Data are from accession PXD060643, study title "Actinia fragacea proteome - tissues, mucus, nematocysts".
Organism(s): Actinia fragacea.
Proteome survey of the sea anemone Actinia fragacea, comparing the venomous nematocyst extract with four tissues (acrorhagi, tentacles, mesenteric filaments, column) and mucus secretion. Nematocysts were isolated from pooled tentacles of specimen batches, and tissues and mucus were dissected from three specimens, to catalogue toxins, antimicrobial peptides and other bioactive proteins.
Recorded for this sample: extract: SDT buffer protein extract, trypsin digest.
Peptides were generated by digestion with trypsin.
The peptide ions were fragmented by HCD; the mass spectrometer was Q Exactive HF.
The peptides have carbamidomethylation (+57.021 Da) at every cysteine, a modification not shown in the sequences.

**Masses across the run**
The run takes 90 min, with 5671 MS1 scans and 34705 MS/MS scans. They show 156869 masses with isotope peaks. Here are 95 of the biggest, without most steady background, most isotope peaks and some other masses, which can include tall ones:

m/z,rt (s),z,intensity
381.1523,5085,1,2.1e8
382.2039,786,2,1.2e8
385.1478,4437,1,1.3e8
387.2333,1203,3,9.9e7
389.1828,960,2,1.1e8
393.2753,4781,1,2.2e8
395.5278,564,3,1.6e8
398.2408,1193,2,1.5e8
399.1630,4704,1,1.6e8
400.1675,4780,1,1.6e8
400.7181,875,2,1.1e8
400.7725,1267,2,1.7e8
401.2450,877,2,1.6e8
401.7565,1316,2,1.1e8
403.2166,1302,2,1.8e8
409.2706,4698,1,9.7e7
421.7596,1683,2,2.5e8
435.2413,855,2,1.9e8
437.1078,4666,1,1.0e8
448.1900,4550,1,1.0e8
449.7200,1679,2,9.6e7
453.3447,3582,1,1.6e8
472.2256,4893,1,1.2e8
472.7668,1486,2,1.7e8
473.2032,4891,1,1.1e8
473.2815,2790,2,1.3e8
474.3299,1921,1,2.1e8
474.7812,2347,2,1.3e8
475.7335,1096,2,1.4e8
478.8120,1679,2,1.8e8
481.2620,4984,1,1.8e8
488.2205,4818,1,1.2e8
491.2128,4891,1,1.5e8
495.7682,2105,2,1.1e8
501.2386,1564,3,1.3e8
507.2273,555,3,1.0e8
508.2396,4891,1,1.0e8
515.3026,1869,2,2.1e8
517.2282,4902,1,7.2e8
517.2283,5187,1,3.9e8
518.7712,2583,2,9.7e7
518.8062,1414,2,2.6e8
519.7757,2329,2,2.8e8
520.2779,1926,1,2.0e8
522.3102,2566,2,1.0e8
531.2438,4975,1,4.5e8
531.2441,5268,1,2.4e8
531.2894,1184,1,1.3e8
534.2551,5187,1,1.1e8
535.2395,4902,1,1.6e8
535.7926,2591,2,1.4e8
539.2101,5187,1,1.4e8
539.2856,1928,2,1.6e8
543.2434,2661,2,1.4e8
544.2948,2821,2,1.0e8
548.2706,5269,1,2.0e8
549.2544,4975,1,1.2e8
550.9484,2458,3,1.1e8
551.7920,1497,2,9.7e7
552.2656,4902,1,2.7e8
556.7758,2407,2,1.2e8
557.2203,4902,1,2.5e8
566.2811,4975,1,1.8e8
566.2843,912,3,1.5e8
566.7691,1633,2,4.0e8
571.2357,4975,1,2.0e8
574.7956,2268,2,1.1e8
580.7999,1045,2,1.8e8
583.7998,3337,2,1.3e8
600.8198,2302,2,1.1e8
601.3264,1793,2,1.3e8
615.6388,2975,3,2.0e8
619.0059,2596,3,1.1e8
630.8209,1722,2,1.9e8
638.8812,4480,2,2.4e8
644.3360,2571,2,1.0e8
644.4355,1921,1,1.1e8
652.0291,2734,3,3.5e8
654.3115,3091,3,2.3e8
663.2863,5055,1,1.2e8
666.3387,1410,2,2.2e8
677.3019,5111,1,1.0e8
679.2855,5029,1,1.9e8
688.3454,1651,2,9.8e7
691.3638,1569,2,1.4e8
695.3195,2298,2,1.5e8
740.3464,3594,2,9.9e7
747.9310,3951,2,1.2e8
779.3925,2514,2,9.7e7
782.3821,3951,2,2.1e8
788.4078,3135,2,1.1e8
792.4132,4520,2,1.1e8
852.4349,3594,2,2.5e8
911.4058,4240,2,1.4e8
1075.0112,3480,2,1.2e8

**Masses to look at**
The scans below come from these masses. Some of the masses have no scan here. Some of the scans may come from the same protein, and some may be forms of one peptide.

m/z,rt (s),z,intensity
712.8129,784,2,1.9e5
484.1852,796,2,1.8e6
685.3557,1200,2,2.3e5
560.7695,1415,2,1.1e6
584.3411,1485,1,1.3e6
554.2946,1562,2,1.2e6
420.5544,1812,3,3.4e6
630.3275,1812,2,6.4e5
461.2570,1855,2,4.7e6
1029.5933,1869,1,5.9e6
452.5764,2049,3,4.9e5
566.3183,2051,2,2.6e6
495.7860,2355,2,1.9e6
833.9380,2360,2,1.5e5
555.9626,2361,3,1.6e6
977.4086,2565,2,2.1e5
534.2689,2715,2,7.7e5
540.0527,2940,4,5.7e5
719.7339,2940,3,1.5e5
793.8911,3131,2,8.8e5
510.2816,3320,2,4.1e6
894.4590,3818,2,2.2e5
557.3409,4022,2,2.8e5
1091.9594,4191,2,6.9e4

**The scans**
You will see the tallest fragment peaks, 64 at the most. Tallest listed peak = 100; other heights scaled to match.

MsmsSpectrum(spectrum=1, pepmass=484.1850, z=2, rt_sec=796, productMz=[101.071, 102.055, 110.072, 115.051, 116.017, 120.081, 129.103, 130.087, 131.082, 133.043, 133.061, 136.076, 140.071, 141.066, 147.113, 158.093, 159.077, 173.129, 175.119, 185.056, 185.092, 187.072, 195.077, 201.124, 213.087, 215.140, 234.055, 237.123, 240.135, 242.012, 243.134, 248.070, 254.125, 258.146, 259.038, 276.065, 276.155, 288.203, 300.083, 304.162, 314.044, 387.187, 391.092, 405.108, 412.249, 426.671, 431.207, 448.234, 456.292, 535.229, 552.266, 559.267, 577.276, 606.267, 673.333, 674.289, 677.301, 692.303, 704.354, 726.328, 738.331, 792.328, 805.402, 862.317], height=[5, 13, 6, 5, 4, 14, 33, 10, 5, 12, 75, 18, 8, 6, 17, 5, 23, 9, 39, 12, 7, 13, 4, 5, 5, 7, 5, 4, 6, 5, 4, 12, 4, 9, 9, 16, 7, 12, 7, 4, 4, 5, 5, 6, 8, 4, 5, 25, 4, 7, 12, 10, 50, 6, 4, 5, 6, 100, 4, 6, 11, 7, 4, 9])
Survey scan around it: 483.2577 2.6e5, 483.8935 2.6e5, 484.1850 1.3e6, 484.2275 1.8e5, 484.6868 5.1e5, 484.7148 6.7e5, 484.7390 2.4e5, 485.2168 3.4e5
Matches:
- DCDECIR, near certain, 99%
From: Stress-induced-phosphoprotein 1 (LOC116296946, A0A6P8I070, Actinia tenebrosa)
Fragment annotation: 175.119 = y1, 288.203 = y2, 448.234 = y3, 577.276 = y4, 692.303 = y5, 426.671 = y6++, 276.065 = b2, 391.092 = b3, 158.093 = y1-NH3, 431.207 = y3-NH3, 559.267 = y4-H2O, 674.289 = y5-H2O, 248.070 = a2, 405.108 = int CDE, 102.055 = imm. E, 133.043 = imm. C(cam)

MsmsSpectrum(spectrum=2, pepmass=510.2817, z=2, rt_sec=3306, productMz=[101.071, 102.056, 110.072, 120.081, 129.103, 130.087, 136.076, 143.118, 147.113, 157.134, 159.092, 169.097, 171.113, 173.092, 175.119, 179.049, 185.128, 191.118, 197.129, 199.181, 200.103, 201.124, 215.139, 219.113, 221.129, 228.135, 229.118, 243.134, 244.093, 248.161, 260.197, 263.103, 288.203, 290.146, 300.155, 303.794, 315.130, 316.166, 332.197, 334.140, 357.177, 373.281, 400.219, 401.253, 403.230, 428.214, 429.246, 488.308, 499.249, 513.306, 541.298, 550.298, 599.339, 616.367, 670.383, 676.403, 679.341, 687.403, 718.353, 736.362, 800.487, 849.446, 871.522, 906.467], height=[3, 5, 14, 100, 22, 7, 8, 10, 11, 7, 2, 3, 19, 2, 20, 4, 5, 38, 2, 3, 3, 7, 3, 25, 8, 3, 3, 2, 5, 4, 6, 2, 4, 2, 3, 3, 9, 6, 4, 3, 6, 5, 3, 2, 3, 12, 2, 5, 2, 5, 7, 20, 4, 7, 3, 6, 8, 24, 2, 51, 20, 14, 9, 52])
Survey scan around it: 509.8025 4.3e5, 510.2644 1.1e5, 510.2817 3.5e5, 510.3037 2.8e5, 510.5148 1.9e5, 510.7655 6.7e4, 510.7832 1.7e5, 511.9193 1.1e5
Matches:
- IGLGEFIDR, near certain, 99%
From: Uncharacterized protein LOC116296574 isoform X1 (LOC116296574, A0A6P8HYU6, Actinia tenebrosa)
Fragment annotation: 175.119 = y1, 290.146 = y2, 403.230 = y3, 550.298 = y4, 679.341 = y5, 736.362 = y6, 849.446 = y7, 906.467 = y8, 171.113 = b2, 718.353 = y6-H2O, 143.118 = a2, 201.124 = int ID-CO, 228.135 = int GLG, 229.118 = int ID, 300.155 = int LGE, 334.140 = int GEF, 357.177 = int GLGE, 102.056 = imm. E, 120.081 = imm. F

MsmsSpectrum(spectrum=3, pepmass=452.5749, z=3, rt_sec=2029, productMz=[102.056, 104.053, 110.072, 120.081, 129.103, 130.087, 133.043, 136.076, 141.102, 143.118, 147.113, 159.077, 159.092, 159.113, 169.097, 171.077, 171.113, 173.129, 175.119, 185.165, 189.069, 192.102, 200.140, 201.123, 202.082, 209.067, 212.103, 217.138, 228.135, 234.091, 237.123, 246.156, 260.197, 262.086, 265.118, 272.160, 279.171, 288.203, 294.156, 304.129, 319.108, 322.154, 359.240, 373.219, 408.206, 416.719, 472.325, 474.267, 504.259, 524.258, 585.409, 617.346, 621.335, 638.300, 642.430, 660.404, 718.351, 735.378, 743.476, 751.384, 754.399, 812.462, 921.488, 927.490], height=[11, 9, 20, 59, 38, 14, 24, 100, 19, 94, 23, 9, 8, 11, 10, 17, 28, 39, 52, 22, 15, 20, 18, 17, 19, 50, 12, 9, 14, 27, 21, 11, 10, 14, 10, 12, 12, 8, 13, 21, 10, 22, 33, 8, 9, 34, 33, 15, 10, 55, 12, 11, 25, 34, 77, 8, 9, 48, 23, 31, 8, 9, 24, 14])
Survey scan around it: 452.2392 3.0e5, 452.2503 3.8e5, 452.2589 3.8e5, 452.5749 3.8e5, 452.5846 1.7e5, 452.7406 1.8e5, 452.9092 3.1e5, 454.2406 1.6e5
Matches:
- AVYTGLLNPHDR, near certain, 99%
From: Serine hydroxymethyltransferase (LOC116294984, A0A6P8HQA2, Actinia tenebrosa)
Fragment annotation: 175.119 = y1, 524.258 = y4, 638.300 = y5, 751.384 = y6, 921.488 = y8, 171.113 = b2, 143.118 = a2, 272.160 = int TGL, 110.072 = imm. H, 136.076 = imm. Y

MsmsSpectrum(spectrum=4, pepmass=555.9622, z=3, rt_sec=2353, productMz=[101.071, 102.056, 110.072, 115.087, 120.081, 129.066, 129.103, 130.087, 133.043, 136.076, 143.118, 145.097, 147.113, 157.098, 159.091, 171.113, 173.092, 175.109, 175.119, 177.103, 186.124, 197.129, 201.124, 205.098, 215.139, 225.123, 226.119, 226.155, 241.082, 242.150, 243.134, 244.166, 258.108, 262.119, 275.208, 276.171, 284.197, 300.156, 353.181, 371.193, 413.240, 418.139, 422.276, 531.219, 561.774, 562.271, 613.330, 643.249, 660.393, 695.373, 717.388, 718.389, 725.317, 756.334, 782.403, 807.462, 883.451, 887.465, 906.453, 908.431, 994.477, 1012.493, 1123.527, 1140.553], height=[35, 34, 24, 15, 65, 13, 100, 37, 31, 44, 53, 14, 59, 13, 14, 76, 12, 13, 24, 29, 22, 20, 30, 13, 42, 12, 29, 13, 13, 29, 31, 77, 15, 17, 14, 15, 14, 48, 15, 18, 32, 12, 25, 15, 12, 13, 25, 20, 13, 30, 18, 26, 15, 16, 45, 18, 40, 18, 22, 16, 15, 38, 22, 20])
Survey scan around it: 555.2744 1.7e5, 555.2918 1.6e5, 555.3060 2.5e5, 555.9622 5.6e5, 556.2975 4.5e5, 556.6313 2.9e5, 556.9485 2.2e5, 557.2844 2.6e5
Matches:
- LGLEIQETSGTDFKK, near certain, 99%
From: Serine hydroxymethyltransferase (LOC116294984, A0A6P8HQA2, Actinia tenebrosa)
Fragment annotation: 147.113 = y1, 275.208 = y2, 422.276 = y3, 695.373 = y6, 782.403 = y7, 883.451 = y8, 1012.493 = y9, 1140.553 = y10, 171.113 = b2, 284.197 = b3, 413.240 = b4, 129.103 = y1-H2O, 130.087 = y1-NH3, 994.477 = y9-H2O, 1123.527 = y10-NH3, 561.774 = y10-H2O++, 562.271 = y10-NH3++, 143.118 = a2, 300.156 = int GLE, 353.181 = int EIQ-H2O, 371.193 = int EIQ, 101.071 = imm. Q, 102.056 = imm. E, 120.081 = imm. F

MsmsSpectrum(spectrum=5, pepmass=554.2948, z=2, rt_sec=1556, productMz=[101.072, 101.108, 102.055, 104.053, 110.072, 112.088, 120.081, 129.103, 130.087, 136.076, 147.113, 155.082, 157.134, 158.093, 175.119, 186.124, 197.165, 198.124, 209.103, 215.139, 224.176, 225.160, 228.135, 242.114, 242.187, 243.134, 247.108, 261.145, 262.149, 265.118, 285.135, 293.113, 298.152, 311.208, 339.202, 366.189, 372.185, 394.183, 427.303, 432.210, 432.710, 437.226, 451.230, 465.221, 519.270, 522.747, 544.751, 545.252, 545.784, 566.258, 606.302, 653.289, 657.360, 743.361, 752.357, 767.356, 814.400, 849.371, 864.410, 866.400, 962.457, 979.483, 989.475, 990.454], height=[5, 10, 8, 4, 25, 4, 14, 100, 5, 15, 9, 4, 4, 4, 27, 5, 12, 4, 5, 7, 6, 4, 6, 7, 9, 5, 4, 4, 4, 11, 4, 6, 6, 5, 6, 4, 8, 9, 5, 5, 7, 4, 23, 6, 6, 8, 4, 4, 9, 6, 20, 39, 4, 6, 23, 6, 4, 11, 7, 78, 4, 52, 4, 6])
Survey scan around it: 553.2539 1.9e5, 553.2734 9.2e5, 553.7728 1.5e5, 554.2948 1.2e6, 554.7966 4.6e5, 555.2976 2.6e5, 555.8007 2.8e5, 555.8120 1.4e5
Matches:
- KLNVSDFER, near certain, 99%
From: Serine hydroxymethyltransferase (LOC116294984, A0A6P8HQA2, Actinia tenebrosa)
Fragment annotation: 175.119 = y1, 451.230 = y3, 566.258 = y4, 653.289 = y5, 752.357 = y6, 866.400 = y7, 979.483 = y8, 242.187 = b2, 657.360 = b6, 158.093 = y1-NH3, 849.371 = y7-NH3, 962.457 = y8-NH3, 224.176 = b2-H2O, 225.160 = b2-NH3, 339.202 = b3-NH3, 101.108 = a1, 545.784 = prec-NH3++, 228.135 = int LN, 102.055 = imm. E, 112.088 = imm. R-NH3, 120.081 = imm. F

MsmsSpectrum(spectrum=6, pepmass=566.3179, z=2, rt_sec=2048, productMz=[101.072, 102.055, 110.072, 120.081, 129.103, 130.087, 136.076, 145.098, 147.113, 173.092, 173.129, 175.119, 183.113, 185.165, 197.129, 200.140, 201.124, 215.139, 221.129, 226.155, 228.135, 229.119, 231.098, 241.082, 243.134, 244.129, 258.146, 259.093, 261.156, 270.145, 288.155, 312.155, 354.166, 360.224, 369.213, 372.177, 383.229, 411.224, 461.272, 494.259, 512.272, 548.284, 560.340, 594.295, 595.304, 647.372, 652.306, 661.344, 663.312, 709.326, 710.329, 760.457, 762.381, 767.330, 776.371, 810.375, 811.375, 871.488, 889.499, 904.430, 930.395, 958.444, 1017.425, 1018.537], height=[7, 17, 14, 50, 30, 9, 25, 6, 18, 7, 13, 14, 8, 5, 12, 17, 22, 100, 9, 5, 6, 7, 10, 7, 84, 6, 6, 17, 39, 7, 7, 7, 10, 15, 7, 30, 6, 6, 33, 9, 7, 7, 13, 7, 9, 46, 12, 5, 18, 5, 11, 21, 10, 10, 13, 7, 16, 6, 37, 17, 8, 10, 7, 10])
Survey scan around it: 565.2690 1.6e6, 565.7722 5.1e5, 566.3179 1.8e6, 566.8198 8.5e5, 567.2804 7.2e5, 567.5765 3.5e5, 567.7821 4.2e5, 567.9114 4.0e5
Matches:
- LEEISVTVNK, near certain, 99%
From: Serine hydroxymethyltransferase (LOC116294984, A0A6P8HQA2, Actinia tenebrosa)
Fragment annotation: 147.113 = y1, 261.156 = y2, 360.224 = y3, 461.272 = y4, 560.340 = y5, 647.372 = y6, 760.457 = y7, 889.499 = y8, 1018.537 = y9, 243.134 = b2, 372.177 = b3, 129.103 = y1-H2O, 130.087 = y1-NH3, 244.129 = y2-NH3, 354.166 = b3-H2O, 215.139 = a2, 173.129 = int IS-CO, 183.113 = int IS-H2O, 201.124 = int IS, 231.098 = int EE-CO, 241.082 = int EE-H2O, 259.093 = int EE, 270.145 = int SVT-H2O, 288.155 = int SVT, 102.055 = imm. E

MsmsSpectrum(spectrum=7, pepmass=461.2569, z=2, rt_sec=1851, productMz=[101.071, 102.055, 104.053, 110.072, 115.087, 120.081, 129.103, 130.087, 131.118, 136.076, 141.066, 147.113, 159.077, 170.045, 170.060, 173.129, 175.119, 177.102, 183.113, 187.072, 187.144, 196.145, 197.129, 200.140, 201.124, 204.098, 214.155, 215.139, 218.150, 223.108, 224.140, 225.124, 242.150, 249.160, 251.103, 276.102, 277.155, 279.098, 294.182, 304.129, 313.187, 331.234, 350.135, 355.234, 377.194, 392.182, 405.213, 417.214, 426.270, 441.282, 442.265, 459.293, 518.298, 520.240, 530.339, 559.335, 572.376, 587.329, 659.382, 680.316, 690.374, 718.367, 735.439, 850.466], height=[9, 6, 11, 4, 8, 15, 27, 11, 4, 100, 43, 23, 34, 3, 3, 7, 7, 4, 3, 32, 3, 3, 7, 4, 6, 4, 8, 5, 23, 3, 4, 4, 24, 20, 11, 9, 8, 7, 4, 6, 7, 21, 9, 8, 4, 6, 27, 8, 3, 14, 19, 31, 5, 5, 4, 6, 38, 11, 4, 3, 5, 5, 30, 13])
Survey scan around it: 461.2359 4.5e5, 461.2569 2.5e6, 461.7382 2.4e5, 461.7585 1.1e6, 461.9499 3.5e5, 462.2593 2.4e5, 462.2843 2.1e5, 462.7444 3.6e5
Matches:
- ADYIQIAK, near certain, 99%
From: Stress-induced-phosphoprotein 1 (LOC116296946, A0A6P8I070, Actinia tenebrosa)
Fragment annotation: 147.113 = y1, 218.150 = y2, 331.234 = y3, 459.293 = y4, 572.376 = y5, 735.439 = y6, 850.466 = y7, 187.072 = b2, 350.135 = b3, 129.103 = y1-H2O, 130.087 = y1-NH3, 200.140 = y2-H2O, 201.124 = y2-NH3, 441.282 = y4-H2O, 442.265 = y4-NH3, 159.077 = a2, 214.155 = int IQ-CO, 242.150 = int IQ, 249.160 = int YI-CO, 251.103 = int DY-CO, 277.155 = int YI, 279.098 = int DY, 313.187 = int QIA, 355.234 = int IQI, 392.182 = int DYI, 405.213 = int YIQ, 426.270 = int IQIA, 518.298 = int YIQI, 520.240 = int DYIQ, 101.071 = imm. Q, 136.076 = imm. Y

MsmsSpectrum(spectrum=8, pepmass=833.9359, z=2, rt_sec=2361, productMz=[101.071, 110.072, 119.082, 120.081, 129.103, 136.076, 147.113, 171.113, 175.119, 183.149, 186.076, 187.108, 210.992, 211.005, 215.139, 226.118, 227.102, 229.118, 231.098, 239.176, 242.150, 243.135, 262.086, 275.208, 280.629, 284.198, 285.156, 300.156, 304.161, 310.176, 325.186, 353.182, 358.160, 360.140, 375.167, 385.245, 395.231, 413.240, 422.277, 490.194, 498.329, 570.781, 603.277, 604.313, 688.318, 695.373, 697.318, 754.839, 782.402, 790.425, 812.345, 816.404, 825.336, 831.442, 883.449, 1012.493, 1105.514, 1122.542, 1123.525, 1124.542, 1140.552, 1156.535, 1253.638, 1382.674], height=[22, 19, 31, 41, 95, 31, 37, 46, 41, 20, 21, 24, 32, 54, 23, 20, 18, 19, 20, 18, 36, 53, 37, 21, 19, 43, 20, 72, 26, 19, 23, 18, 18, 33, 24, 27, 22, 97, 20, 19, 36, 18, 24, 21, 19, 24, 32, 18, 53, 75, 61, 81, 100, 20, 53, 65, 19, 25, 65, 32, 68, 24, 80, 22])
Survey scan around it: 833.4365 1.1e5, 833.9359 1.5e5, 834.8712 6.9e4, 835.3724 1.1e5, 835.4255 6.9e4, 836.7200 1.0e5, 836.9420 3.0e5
Matches:
- LGLEIQETSGTDFKK as its M+1 isotope, very likely, 90%
From: Serine hydroxymethyltransferase (LOC116294984, A0A6P8HQA2, Actinia tenebrosa)
Fragment annotation: 147.113 = y1, 275.208 = y2, 422.277 = y3, 695.373 = y6, 782.402 = y7, 883.449 = y8, 1012.493 = y9, 1140.552 = y10, 570.781 = y10++, 1253.638 = y11, 1382.674 = y12, 171.113 = b2, 284.198 = b3, 413.240 = b4, 129.103 = y1-H2O, 1122.542 = y10-H2O, 1123.525 = y10-NH3, 395.231 = b4-H2O, 385.245 = a4, 300.156 = int GLE, 101.071 = imm. Q, 120.081 = imm. F

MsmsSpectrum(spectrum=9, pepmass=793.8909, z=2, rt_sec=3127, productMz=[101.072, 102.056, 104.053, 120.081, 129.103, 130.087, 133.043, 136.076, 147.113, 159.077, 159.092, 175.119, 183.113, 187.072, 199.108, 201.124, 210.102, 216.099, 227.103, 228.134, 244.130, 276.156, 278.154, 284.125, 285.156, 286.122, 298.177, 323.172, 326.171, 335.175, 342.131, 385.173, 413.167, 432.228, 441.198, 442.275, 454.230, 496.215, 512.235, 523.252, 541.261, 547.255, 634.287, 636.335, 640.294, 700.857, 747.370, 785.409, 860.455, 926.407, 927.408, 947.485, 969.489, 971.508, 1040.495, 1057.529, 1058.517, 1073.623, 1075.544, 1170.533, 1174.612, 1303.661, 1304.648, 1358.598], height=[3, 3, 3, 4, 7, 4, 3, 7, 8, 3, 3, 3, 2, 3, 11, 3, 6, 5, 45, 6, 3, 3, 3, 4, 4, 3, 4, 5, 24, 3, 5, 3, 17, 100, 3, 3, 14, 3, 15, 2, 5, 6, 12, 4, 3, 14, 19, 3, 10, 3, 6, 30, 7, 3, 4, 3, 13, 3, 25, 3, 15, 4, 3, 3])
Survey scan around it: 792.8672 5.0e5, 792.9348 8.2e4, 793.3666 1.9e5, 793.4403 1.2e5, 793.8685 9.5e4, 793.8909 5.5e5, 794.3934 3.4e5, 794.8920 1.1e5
Matches:
- ADPEVQSILSDPGMK, near certain, 99%
From: Stress-induced-phosphoprotein 1 (LOC116296946, A0A6P8I070, Actinia tenebrosa)
Fragment annotation: 147.113 = y1, 278.154 = y2, 335.175 = y3, 432.228 = y4, 547.255 = y5, 634.287 = y6, 747.370 = y7, 860.455 = y8, 947.485 = y9, 1075.544 = y10, 1174.612 = y11, 1303.661 = y12, 700.857 = y13++, 187.072 = b2, 284.125 = b3, 413.167 = b4, 512.235 = b5, 640.294 = b6, 129.103 = y1-H2O, 130.087 = y1-NH3, 1057.529 = y10-H2O, 1058.517 = y10-NH3, 159.077 = a2, 385.173 = a4, 183.113 = int SI-H2O, 199.108 = int PE-CO, 201.124 = int SI, 216.099 = int QS, 227.103 = int PE, 228.134 = int VQ, 286.122 = int PGM, 326.171 = int PEV, 342.131 = int DPE, 441.198 = int DPEV, 454.230 = int PEVQ, 541.261 = int PEVQS, 101.072 = imm. Q, 102.056 = imm. E, 104.053 = imm. M

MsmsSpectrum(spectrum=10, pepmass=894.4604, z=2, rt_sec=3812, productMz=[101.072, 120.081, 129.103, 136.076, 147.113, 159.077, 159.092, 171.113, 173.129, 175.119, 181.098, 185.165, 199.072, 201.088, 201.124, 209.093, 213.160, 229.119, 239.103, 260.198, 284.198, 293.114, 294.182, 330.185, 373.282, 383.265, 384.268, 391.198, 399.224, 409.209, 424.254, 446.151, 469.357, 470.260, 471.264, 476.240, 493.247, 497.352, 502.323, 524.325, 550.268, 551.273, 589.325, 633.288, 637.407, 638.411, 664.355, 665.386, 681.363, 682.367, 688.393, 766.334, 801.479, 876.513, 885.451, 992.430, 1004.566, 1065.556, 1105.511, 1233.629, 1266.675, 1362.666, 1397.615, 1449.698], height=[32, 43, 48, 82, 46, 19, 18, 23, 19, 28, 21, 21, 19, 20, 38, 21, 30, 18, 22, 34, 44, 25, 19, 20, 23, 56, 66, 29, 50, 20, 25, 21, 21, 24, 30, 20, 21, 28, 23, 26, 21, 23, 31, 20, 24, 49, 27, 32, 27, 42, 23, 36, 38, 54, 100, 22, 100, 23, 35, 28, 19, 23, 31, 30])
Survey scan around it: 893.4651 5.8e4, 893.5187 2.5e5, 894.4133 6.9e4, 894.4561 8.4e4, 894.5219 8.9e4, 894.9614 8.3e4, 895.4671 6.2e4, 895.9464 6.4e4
Matches:
- QPLSENDPELYEILK, near certain, 99%
From: Serine hydroxymethyltransferase (LOC116294984, A0A6P8HQA2, Actinia tenebrosa)
Fragment annotation: 147.113 = y1, 260.198 = y2, 373.282 = y3, 502.323 = y4, 665.386 = y5, 1004.566 = y8, 1233.629 = y10, 1362.666 = y11, 1449.698 = y12, 129.103 = y1-H2O, 209.093 = b2-NH3, 409.209 = b4-NH3, 766.334 = b7-H2O, 992.430 = b9-H2O, 1105.511 = b10-H2O, 1397.615 = b12-H2O, 101.072 = a1, 885.451 = prec-H2O++, 446.151 = int SEND, 136.076 = imm. Y

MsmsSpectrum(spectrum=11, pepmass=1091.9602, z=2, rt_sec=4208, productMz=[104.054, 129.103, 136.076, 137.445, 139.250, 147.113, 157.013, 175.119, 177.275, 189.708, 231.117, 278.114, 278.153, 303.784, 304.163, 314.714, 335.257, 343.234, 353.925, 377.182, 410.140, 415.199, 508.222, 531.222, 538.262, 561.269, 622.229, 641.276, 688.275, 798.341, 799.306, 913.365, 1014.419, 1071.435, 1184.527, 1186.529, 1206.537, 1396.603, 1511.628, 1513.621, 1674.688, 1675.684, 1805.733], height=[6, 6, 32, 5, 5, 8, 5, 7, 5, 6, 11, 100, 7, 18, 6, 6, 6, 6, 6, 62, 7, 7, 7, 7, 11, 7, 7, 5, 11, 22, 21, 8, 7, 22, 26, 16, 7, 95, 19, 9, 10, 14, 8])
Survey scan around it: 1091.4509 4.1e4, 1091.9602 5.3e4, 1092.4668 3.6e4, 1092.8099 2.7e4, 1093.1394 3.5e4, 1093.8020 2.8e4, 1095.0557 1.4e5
Matches:
- YNVMYDPDIGTDMESFER as its M+1 isotope, near certain, 99%
From: Uncharacterized protein LOC116296574 isoform X1 (LOC116296574, A0A6P8HYU6, Actinia tenebrosa)
Fragment annotation: 175.119 = y1, 304.163 = y2, 538.262 = y4, 798.341 = y6, 913.365 = y7, 1014.419 = y8, 1071.435 = y9, 1184.527 = y10, 1396.603 = y12, 1511.628 = y13, 1674.688 = y14, 1805.733 = y15, 278.114 = b2, 377.182 = b3, 508.222 = b4, 641.276 = y11-H2O++, 231.117 = int VM, 410.140 = int MYD, 104.054 = imm. M, 136.076 = imm. Y, 1675.684 = y14 M+1

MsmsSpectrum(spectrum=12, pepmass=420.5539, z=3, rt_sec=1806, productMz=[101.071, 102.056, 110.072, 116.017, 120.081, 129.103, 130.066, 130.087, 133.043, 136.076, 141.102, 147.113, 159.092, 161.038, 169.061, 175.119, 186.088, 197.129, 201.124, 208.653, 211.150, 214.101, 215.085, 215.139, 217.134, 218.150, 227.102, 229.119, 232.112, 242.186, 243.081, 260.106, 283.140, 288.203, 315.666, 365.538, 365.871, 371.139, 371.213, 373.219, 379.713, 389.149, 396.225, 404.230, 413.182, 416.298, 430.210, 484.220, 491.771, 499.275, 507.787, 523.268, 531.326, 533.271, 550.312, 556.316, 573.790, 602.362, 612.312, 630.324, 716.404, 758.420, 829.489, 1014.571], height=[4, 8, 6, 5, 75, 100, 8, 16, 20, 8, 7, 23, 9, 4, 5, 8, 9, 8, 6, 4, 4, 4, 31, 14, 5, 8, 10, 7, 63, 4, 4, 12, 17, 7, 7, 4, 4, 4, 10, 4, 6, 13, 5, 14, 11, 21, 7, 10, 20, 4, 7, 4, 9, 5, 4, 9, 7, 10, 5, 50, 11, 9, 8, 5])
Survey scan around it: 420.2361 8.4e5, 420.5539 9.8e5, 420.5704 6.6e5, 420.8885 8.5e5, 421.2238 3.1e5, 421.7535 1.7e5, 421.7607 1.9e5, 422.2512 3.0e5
Matches:
- CVEIKPEWAK, near certain, 99%
From: Stress-induced-phosphoprotein 1 (LOC116296946, A0A6P8I070, Actinia tenebrosa)
Fragment annotation: 147.113 = y1, 218.150 = y2, 404.230 = y3, 533.271 = y4, 758.420 = y6, 379.713 = y6++, 550.312 = y9++, 260.106 = b2, 389.149 = b3, 630.324 = b5, 315.666 = b5++, 129.103 = y1-H2O, 130.087 = y1-NH3, 201.124 = y2-NH3, 491.771 = y8-H2O++, 371.139 = b3-H2O, 484.220 = b4-H2O, 612.312 = b5-H2O, 133.043 = a1, 232.112 = a2, 413.182 = int PEW, 102.056 = imm. E, 159.092 = imm. W
Probable second peptide in the scan: FPGQLNADLRK, charge 3, m/z 420.24; its peaks: 416.298 = y3, 430.210 = b4, 531.326 = y4, 602.362 = y5, 716.404 = y6, 829.489 = y7, 1014.571 = y9

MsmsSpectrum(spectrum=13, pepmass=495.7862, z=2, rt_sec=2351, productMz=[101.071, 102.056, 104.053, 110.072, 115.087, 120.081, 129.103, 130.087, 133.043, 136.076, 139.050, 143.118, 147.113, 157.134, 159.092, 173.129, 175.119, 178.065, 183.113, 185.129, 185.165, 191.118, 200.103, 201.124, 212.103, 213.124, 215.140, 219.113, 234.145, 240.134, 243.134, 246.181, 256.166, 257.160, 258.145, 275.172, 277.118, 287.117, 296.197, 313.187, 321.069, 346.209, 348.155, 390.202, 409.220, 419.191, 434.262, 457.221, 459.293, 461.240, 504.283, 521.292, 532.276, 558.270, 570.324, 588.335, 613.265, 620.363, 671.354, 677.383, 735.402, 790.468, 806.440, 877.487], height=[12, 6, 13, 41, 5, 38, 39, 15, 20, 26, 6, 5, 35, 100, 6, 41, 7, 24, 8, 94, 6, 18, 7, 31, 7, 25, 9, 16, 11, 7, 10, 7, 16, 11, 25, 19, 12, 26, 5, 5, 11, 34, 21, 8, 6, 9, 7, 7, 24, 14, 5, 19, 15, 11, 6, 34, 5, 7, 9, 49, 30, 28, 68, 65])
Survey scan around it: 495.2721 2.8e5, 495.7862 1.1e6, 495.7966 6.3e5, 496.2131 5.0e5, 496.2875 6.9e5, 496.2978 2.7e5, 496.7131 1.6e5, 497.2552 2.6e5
Matches:
- LAAFELAQK, near certain, 99%
From: Stress-induced-phosphoprotein 1 (LOC116296946, A0A6P8I070, Actinia tenebrosa)
Fragment annotation: 147.113 = y1, 275.172 = y2, 346.209 = y3, 459.293 = y4, 588.335 = y5, 735.402 = y6, 806.440 = y7, 185.129 = b2, 256.166 = b3, 532.276 = b5, 129.103 = y1-H2O, 130.087 = y1-NH3, 257.160 = y2-H2O, 258.145 = y2-NH3, 570.324 = y5-H2O, 157.134 = a2, 504.283 = a5, 191.118 = int AF-CO, 200.103 = int AQ, 215.140 = int EL-CO, 219.113 = int AF, 243.134 = int EL, 277.118 = int FE, 313.187 = int LAQ, 348.155 = int AFE, 390.202 = int FEL, 419.191 = int AAFE, 461.240 = int AFEL, 101.071 = imm. Q, 102.056 = imm. E, 120.081 = imm. F

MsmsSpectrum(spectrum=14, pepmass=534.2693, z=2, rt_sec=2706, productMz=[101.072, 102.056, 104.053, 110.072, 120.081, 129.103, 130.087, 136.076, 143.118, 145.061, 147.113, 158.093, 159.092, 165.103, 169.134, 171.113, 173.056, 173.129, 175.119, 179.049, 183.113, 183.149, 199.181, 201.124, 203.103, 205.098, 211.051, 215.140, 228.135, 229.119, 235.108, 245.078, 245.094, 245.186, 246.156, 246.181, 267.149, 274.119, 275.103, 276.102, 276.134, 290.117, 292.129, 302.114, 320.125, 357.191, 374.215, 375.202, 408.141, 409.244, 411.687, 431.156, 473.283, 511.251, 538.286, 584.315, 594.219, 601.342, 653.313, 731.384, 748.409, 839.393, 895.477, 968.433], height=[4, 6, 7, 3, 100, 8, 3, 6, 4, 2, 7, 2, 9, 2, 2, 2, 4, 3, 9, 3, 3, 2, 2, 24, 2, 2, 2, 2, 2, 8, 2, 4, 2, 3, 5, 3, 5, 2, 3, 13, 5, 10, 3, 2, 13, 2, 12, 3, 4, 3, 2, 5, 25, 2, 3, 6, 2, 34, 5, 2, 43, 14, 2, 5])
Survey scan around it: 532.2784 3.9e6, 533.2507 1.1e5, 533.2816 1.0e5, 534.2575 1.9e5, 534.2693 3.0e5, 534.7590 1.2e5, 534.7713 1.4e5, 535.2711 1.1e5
Matches:
- DGFFQVQAR, near certain, 99%
From: Mucin-like protein (LOC116288478, A0A6P8H454, Actinia tenebrosa)
Fragment annotation: 175.119 = y1, 246.156 = y2, 374.215 = y3, 473.283 = y4, 601.342 = y5, 748.409 = y6, 895.477 = y7, 173.056 = b2, 320.125 = b3, 158.093 = y1-NH3, 357.191 = y3-NH3, 584.315 = y5-NH3, 731.384 = y6-NH3, 302.114 = b3-H2O, 145.061 = a2, 292.129 = a3, 205.098 = int GF, 228.135 = int QV, 276.134 = int FQ, 375.202 = int FQV, 101.072 = imm. Q, 120.081 = imm. F
Probable second peptide in the scan: VEWDEYVK, charge 2, m/z 534.26; its peaks: 147.113 = y1, 229.119 = b2, 246.181 = y2, 409.244 = y3, 538.286 = y4, 653.313 = y5, 839.393 = y6, 968.433 = y7

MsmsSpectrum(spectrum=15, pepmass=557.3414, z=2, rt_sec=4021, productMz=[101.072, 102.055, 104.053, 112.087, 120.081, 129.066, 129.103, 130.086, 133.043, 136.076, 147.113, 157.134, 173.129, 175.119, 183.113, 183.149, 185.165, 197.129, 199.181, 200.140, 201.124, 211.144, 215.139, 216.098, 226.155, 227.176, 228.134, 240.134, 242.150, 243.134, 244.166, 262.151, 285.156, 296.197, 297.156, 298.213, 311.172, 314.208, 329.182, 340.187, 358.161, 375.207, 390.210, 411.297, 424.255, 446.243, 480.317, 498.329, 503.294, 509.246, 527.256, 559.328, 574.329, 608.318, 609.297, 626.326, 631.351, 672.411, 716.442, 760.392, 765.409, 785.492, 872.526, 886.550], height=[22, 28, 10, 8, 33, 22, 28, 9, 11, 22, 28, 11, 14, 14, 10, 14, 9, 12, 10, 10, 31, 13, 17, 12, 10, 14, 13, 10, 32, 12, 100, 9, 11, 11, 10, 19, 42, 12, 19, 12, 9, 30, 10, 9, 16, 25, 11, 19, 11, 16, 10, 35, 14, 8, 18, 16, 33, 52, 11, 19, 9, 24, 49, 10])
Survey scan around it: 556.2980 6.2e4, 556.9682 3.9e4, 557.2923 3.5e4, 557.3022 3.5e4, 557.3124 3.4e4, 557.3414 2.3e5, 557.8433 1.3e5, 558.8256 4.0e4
Matches:
- GALSILLAMPK, very likely, 90%
- GALSILIAMPK, long shot, 10%
The sequence fits with Ile and with Leu.
From: Mucin-like protein (LOC116288478, A0A6P8H454, Actinia tenebrosa)
Fragment annotation (first sequence): 147.113 = y1, 244.166 = y2, 375.207 = y3, 446.243 = y4, 559.328 = y5, 672.411 = y6, 785.492 = y7, 872.526 = y8, 129.066 = b2, 242.150 = b3, 329.182 = b4, 129.103 = y1-H2O, 130.086 = y1-NH3, 226.155 = y2-H2O, 311.172 = b4-H2O, 424.255 = b5-H2O, 101.072 = a2, 173.129 = int LS-CO, 183.113 = int LS-H2O, 199.181 = int IL-CO, 201.124 = int LS, 227.176 = int IL, 296.197 = int LSI-H2O, 298.213 = int LLA, 314.208 = int LSI, 411.297 = int ILLA, 104.053 = imm. M

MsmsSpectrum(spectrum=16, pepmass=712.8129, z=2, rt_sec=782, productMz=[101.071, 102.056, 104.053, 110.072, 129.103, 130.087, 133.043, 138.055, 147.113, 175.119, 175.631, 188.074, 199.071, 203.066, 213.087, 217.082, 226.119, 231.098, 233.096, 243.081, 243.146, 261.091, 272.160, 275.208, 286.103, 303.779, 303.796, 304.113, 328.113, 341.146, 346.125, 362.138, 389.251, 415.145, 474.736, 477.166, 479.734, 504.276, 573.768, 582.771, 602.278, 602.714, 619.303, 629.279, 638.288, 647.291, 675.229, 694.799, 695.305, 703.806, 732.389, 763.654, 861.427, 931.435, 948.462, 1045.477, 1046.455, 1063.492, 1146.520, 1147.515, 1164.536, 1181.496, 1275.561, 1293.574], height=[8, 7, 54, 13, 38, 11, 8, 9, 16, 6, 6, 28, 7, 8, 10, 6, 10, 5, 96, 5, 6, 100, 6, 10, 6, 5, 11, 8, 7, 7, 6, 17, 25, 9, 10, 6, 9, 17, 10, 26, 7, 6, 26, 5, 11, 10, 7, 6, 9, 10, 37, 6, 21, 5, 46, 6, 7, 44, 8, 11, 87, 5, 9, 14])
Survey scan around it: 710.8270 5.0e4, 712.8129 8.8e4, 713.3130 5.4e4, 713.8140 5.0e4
Matches:
- METDSELDDNKK, near certain, 99%
From: Stress-induced-phosphoprotein 1 (LOC116296946, A0A6P8I070, Actinia tenebrosa)
Fragment annotation: 147.113 = y1, 275.208 = y2, 389.251 = y3, 504.276 = y4, 619.303 = y5, 732.389 = y6, 861.427 = y7, 948.462 = y8, 474.736 = y8++, 1063.492 = y9, 1164.536 = y10, 582.771 = y10++, 1293.574 = y11, 647.291 = y11++, 261.091 = b2, 362.138 = b3, 477.166 = b4, 129.103 = y1-H2O, 130.087 = y1-NH3, 602.278 = y5-NH3, 931.435 = y8-NH3, 1045.477 = y9-H2O, 1046.455 = y9-NH3, 1146.520 = y10-H2O, 1147.515 = y10-NH3, 573.768 = y10-H2O++, 1275.561 = y11-H2O, 638.288 = y11-H2O++, 243.081 = b2-H2O, 675.229 = b6-H2O, 233.096 = a2, 703.806 = prec-H2O++, 199.071 = int TD-H2O, 203.066 = int DS, 213.087 = int ET-H2O, 217.082 = int TD, 231.098 = int ET, 243.146 = int NK, 286.103 = int TDS-H2O, 304.113 = int TDS, 328.113 = int ETD-H2O, 346.125 = int ETD, 102.056 = imm. E, 104.053 = imm. M

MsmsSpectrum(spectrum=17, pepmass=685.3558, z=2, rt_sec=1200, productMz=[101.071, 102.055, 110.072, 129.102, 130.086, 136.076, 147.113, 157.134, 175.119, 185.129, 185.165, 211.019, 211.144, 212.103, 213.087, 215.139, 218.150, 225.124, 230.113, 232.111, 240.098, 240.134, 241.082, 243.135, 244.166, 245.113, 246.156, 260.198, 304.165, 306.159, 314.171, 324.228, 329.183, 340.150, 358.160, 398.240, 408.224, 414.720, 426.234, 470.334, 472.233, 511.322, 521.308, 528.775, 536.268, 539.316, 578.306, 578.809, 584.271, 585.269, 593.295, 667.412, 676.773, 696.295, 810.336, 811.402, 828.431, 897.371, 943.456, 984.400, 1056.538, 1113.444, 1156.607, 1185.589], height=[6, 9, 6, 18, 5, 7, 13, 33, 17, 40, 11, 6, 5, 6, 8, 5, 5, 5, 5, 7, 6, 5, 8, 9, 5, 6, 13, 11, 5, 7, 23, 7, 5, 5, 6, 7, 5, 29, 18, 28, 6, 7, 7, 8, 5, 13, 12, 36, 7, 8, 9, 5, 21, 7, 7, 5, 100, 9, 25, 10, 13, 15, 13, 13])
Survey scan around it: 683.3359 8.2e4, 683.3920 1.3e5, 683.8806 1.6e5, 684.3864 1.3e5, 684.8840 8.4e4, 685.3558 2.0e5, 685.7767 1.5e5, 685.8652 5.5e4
Matches:
- ALELDPNNKEAR, near certain, 99%
From: Stress-induced-phosphoprotein 1 (LOC116296946, A0A6P8I070, Actinia tenebrosa)
Fragment annotation: 175.119 = y1, 246.156 = y2, 828.431 = y7, 414.720 = y7++, 943.456 = y8, 472.233 = y8++, 1056.538 = y9, 528.775 = y9++, 1185.589 = y10, 593.295 = y10++, 185.129 = b2, 314.171 = b3, 811.402 = y7-NH3, 157.134 = a2, 212.103 = int PN, 213.087 = int DP, 215.139 = int LE-CO, 225.124 = int LE-H2O, 243.135 = int LE, 329.183 = int KEA, 340.150 = int ELD-H2O, 358.160 = int ELD, 102.055 = imm. E

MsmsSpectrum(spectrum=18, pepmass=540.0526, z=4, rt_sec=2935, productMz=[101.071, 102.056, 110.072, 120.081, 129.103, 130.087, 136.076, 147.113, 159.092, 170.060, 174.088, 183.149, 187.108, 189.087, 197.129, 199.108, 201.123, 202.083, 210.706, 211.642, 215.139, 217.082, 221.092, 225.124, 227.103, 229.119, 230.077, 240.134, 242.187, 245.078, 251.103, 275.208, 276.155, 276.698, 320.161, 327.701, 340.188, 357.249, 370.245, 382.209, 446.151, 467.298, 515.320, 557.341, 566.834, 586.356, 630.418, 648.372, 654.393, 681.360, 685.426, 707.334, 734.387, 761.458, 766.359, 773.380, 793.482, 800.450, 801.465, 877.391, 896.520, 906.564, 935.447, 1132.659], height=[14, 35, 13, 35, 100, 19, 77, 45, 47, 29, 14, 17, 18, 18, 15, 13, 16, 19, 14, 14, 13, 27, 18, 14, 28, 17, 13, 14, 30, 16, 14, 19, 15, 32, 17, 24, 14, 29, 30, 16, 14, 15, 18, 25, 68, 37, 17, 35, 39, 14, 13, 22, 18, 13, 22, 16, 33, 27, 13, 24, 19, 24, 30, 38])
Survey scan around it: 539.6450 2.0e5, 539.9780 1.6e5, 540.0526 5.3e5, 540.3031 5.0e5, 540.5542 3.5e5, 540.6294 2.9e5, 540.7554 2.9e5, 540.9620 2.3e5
Matches:
- LKQPLSENDPELYEILKK, near certain, 99%
From: Serine hydroxymethyltransferase (LOC116294984, A0A6P8HQA2, Actinia tenebrosa)
Fragment annotation: 147.113 = y1, 275.208 = y2, 630.418 = y5, 793.482 = y6, 906.564 = y7, 1132.659 = y9, 566.834 = y9++, 242.187 = b2, 370.245 = b3, 467.298 = b4, 129.103 = y1-H2O, 130.087 = y1-NH3, 340.188 = int PEL, 446.151 = int SEND, 101.071 = imm. Q, 102.056 = imm. E, 136.076 = imm. Y

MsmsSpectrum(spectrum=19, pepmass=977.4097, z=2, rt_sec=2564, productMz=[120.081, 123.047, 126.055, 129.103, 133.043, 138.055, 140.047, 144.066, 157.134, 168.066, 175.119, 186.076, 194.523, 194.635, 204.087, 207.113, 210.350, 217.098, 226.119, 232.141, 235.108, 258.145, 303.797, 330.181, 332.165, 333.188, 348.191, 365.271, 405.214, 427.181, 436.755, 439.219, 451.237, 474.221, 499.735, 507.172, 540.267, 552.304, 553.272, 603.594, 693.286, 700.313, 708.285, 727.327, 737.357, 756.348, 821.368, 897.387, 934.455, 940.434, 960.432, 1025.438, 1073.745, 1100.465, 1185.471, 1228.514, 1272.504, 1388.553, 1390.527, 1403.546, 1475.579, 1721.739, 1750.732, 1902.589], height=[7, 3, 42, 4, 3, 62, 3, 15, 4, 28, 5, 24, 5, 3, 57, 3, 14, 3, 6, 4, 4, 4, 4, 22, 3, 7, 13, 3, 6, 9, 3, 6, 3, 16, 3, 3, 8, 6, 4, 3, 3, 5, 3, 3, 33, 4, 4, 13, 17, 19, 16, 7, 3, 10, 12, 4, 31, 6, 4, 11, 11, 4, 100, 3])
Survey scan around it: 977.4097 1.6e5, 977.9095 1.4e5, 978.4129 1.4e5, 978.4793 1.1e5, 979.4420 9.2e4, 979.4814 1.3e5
Matches:
- FSIMSCQCPSGYTGR with O-linked sugar of composition HexNAc1 (+203.079 Da); the site is not settled, very likely, 90%
From: Mucin-like protein (LOC116288478, A0A6P8H454, Actinia tenebrosa)
Fragment annotation: 175.119 = y1, 232.141 = y2, 333.188 = y3, 553.272 = y5, 737.357 = y7, 897.387 = y8, 1025.438 = y9, 1185.471 = y10, 1272.504 = y11, 1403.546 = y12, 235.108 = b2, 348.191 = b3, 217.098 = b2-H2O, 330.181 = b3-H2O, 708.285 = b6-H2O, 207.113 = a2, 138.055 = oxonium HexNAc fragment, 144.066 = oxonium HexNAc fragment, 168.066 = oxonium HexNAc-2H2O, 186.076 = oxonium HexNAc-H2O, 204.087 = oxonium HexNAc, 1750.732 = Y0, 332.165 = int SIM, 507.172 = int MSCQ, 120.081 = imm. F, 133.043 = imm. C(cam)

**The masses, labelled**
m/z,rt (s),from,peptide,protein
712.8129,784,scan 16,METDSELDDNKK,Stress-induced-phosphoprotein 1 (A0A6P8I070)
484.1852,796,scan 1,DCDECIR,Stress-induced-phosphoprotein 1 (A0A6P8I070)
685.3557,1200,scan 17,ALELDPNNKEAR,Stress-induced-phosphoprotein 1 (A0A6P8I070)
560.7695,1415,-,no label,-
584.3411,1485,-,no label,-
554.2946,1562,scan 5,KLNVSDFER,Serine hydroxymethyltransferase (A0A6P8HQA2)
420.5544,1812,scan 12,CVEIKPEWAK,Stress-induced-phosphoprotein 1 (A0A6P8I070)
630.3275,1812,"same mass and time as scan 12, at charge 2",CVEIKPEWAK,Stress-induced-phosphoprotein 1 (A0A6P8I070)
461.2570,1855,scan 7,ADYIQIAK,Stress-induced-phosphoprotein 1 (A0A6P8I070)
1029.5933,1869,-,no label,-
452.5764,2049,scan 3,AVYTGLLNPHDR,Serine hydroxymethyltransferase (A0A6P8HQA2)
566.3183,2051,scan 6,LEEISVTVNK,Serine hydroxymethyltransferase (A0A6P8HQA2)
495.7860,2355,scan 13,LAAFELAQK,Stress-induced-phosphoprotein 1 (A0A6P8I070)
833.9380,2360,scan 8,LGLEIQETSGTDFKK as its M+1 isotope,Serine hydroxymethyltransferase (A0A6P8HQA2)
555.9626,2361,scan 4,LGLEIQETSGTDFKK,Serine hydroxymethyltransferase (A0A6P8HQA2)
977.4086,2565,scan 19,FSIMSCQCPSGYTGR with O-linked sugar of composition HexNAc1 (+203.079 Da) (unlocalised),Mucin-like protein (A0A6P8H454)
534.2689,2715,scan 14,DGFFQVQAR,Mucin-like protein (A0A6P8H454)
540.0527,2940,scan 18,LKQPLSENDPELYEILKK,Serine hydroxymethyltransferase (A0A6P8HQA2)
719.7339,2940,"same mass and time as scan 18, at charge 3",LKQPLSENDPELYEILKK,Serine hydroxymethyltransferase (A0A6P8HQA2)
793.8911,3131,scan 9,ADPEVQSILSDPGMK,Stress-induced-phosphoprotein 1 (A0A6P8I070)
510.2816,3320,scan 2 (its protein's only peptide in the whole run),IGLGEFIDR,Uncharacterized protein LOC116296574 isoform X1 (A0A6P8HYU6) (rests on one peptide)
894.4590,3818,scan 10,QPLSENDPELYEILK,Serine hydroxymethyltransferase (A0A6P8HQA2)
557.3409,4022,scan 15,GALSILLAMPK,Mucin-like protein (A0A6P8H454)
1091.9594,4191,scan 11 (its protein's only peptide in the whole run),YNVMYDPDIGTDMESFER as its M+1 isotope,Uncharacterized protein LOC116296574 isoform X1 (A0A6P8HYU6) (rests on one peptide)

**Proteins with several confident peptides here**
- Scans 1, 7, 9, 12, 13, 16 and 17: 7 peptides of Stress-induced-phosphoprotein 1 (LOC116296946, A0A6P8I070, Actinia tenebrosa). These scans cover residues 66-75, 222-233, 304-311, 417-432, 464-475 and 500-514 of its 552 residues.
- Scans 2 and 11: 2 peptides of Uncharacterized protein LOC116296574 isoform X1 (LOC116296574, A0A6P8HYU6, Actinia tenebrosa). These scans cover residues 83-91 and 102-119 of its 799 residues.
- Scans 3, 4, 5, 6, 8, 10 and 18: 6 peptides of Serine hydroxymethyltransferase (LOC116294984, A0A6P8HQA2, Actinia tenebrosa). These scans cover residues 15-32, 119-130, 369-378, 404-412 and 423-437 of its 473 residues.
- Scans 14, 15 and 19: 3 peptides of Mucin-like protein (LOC116288478, A0A6P8H454, Actinia tenebrosa). These scans cover residues 267-275, 363-373 and 612-626 of its 1135 residues.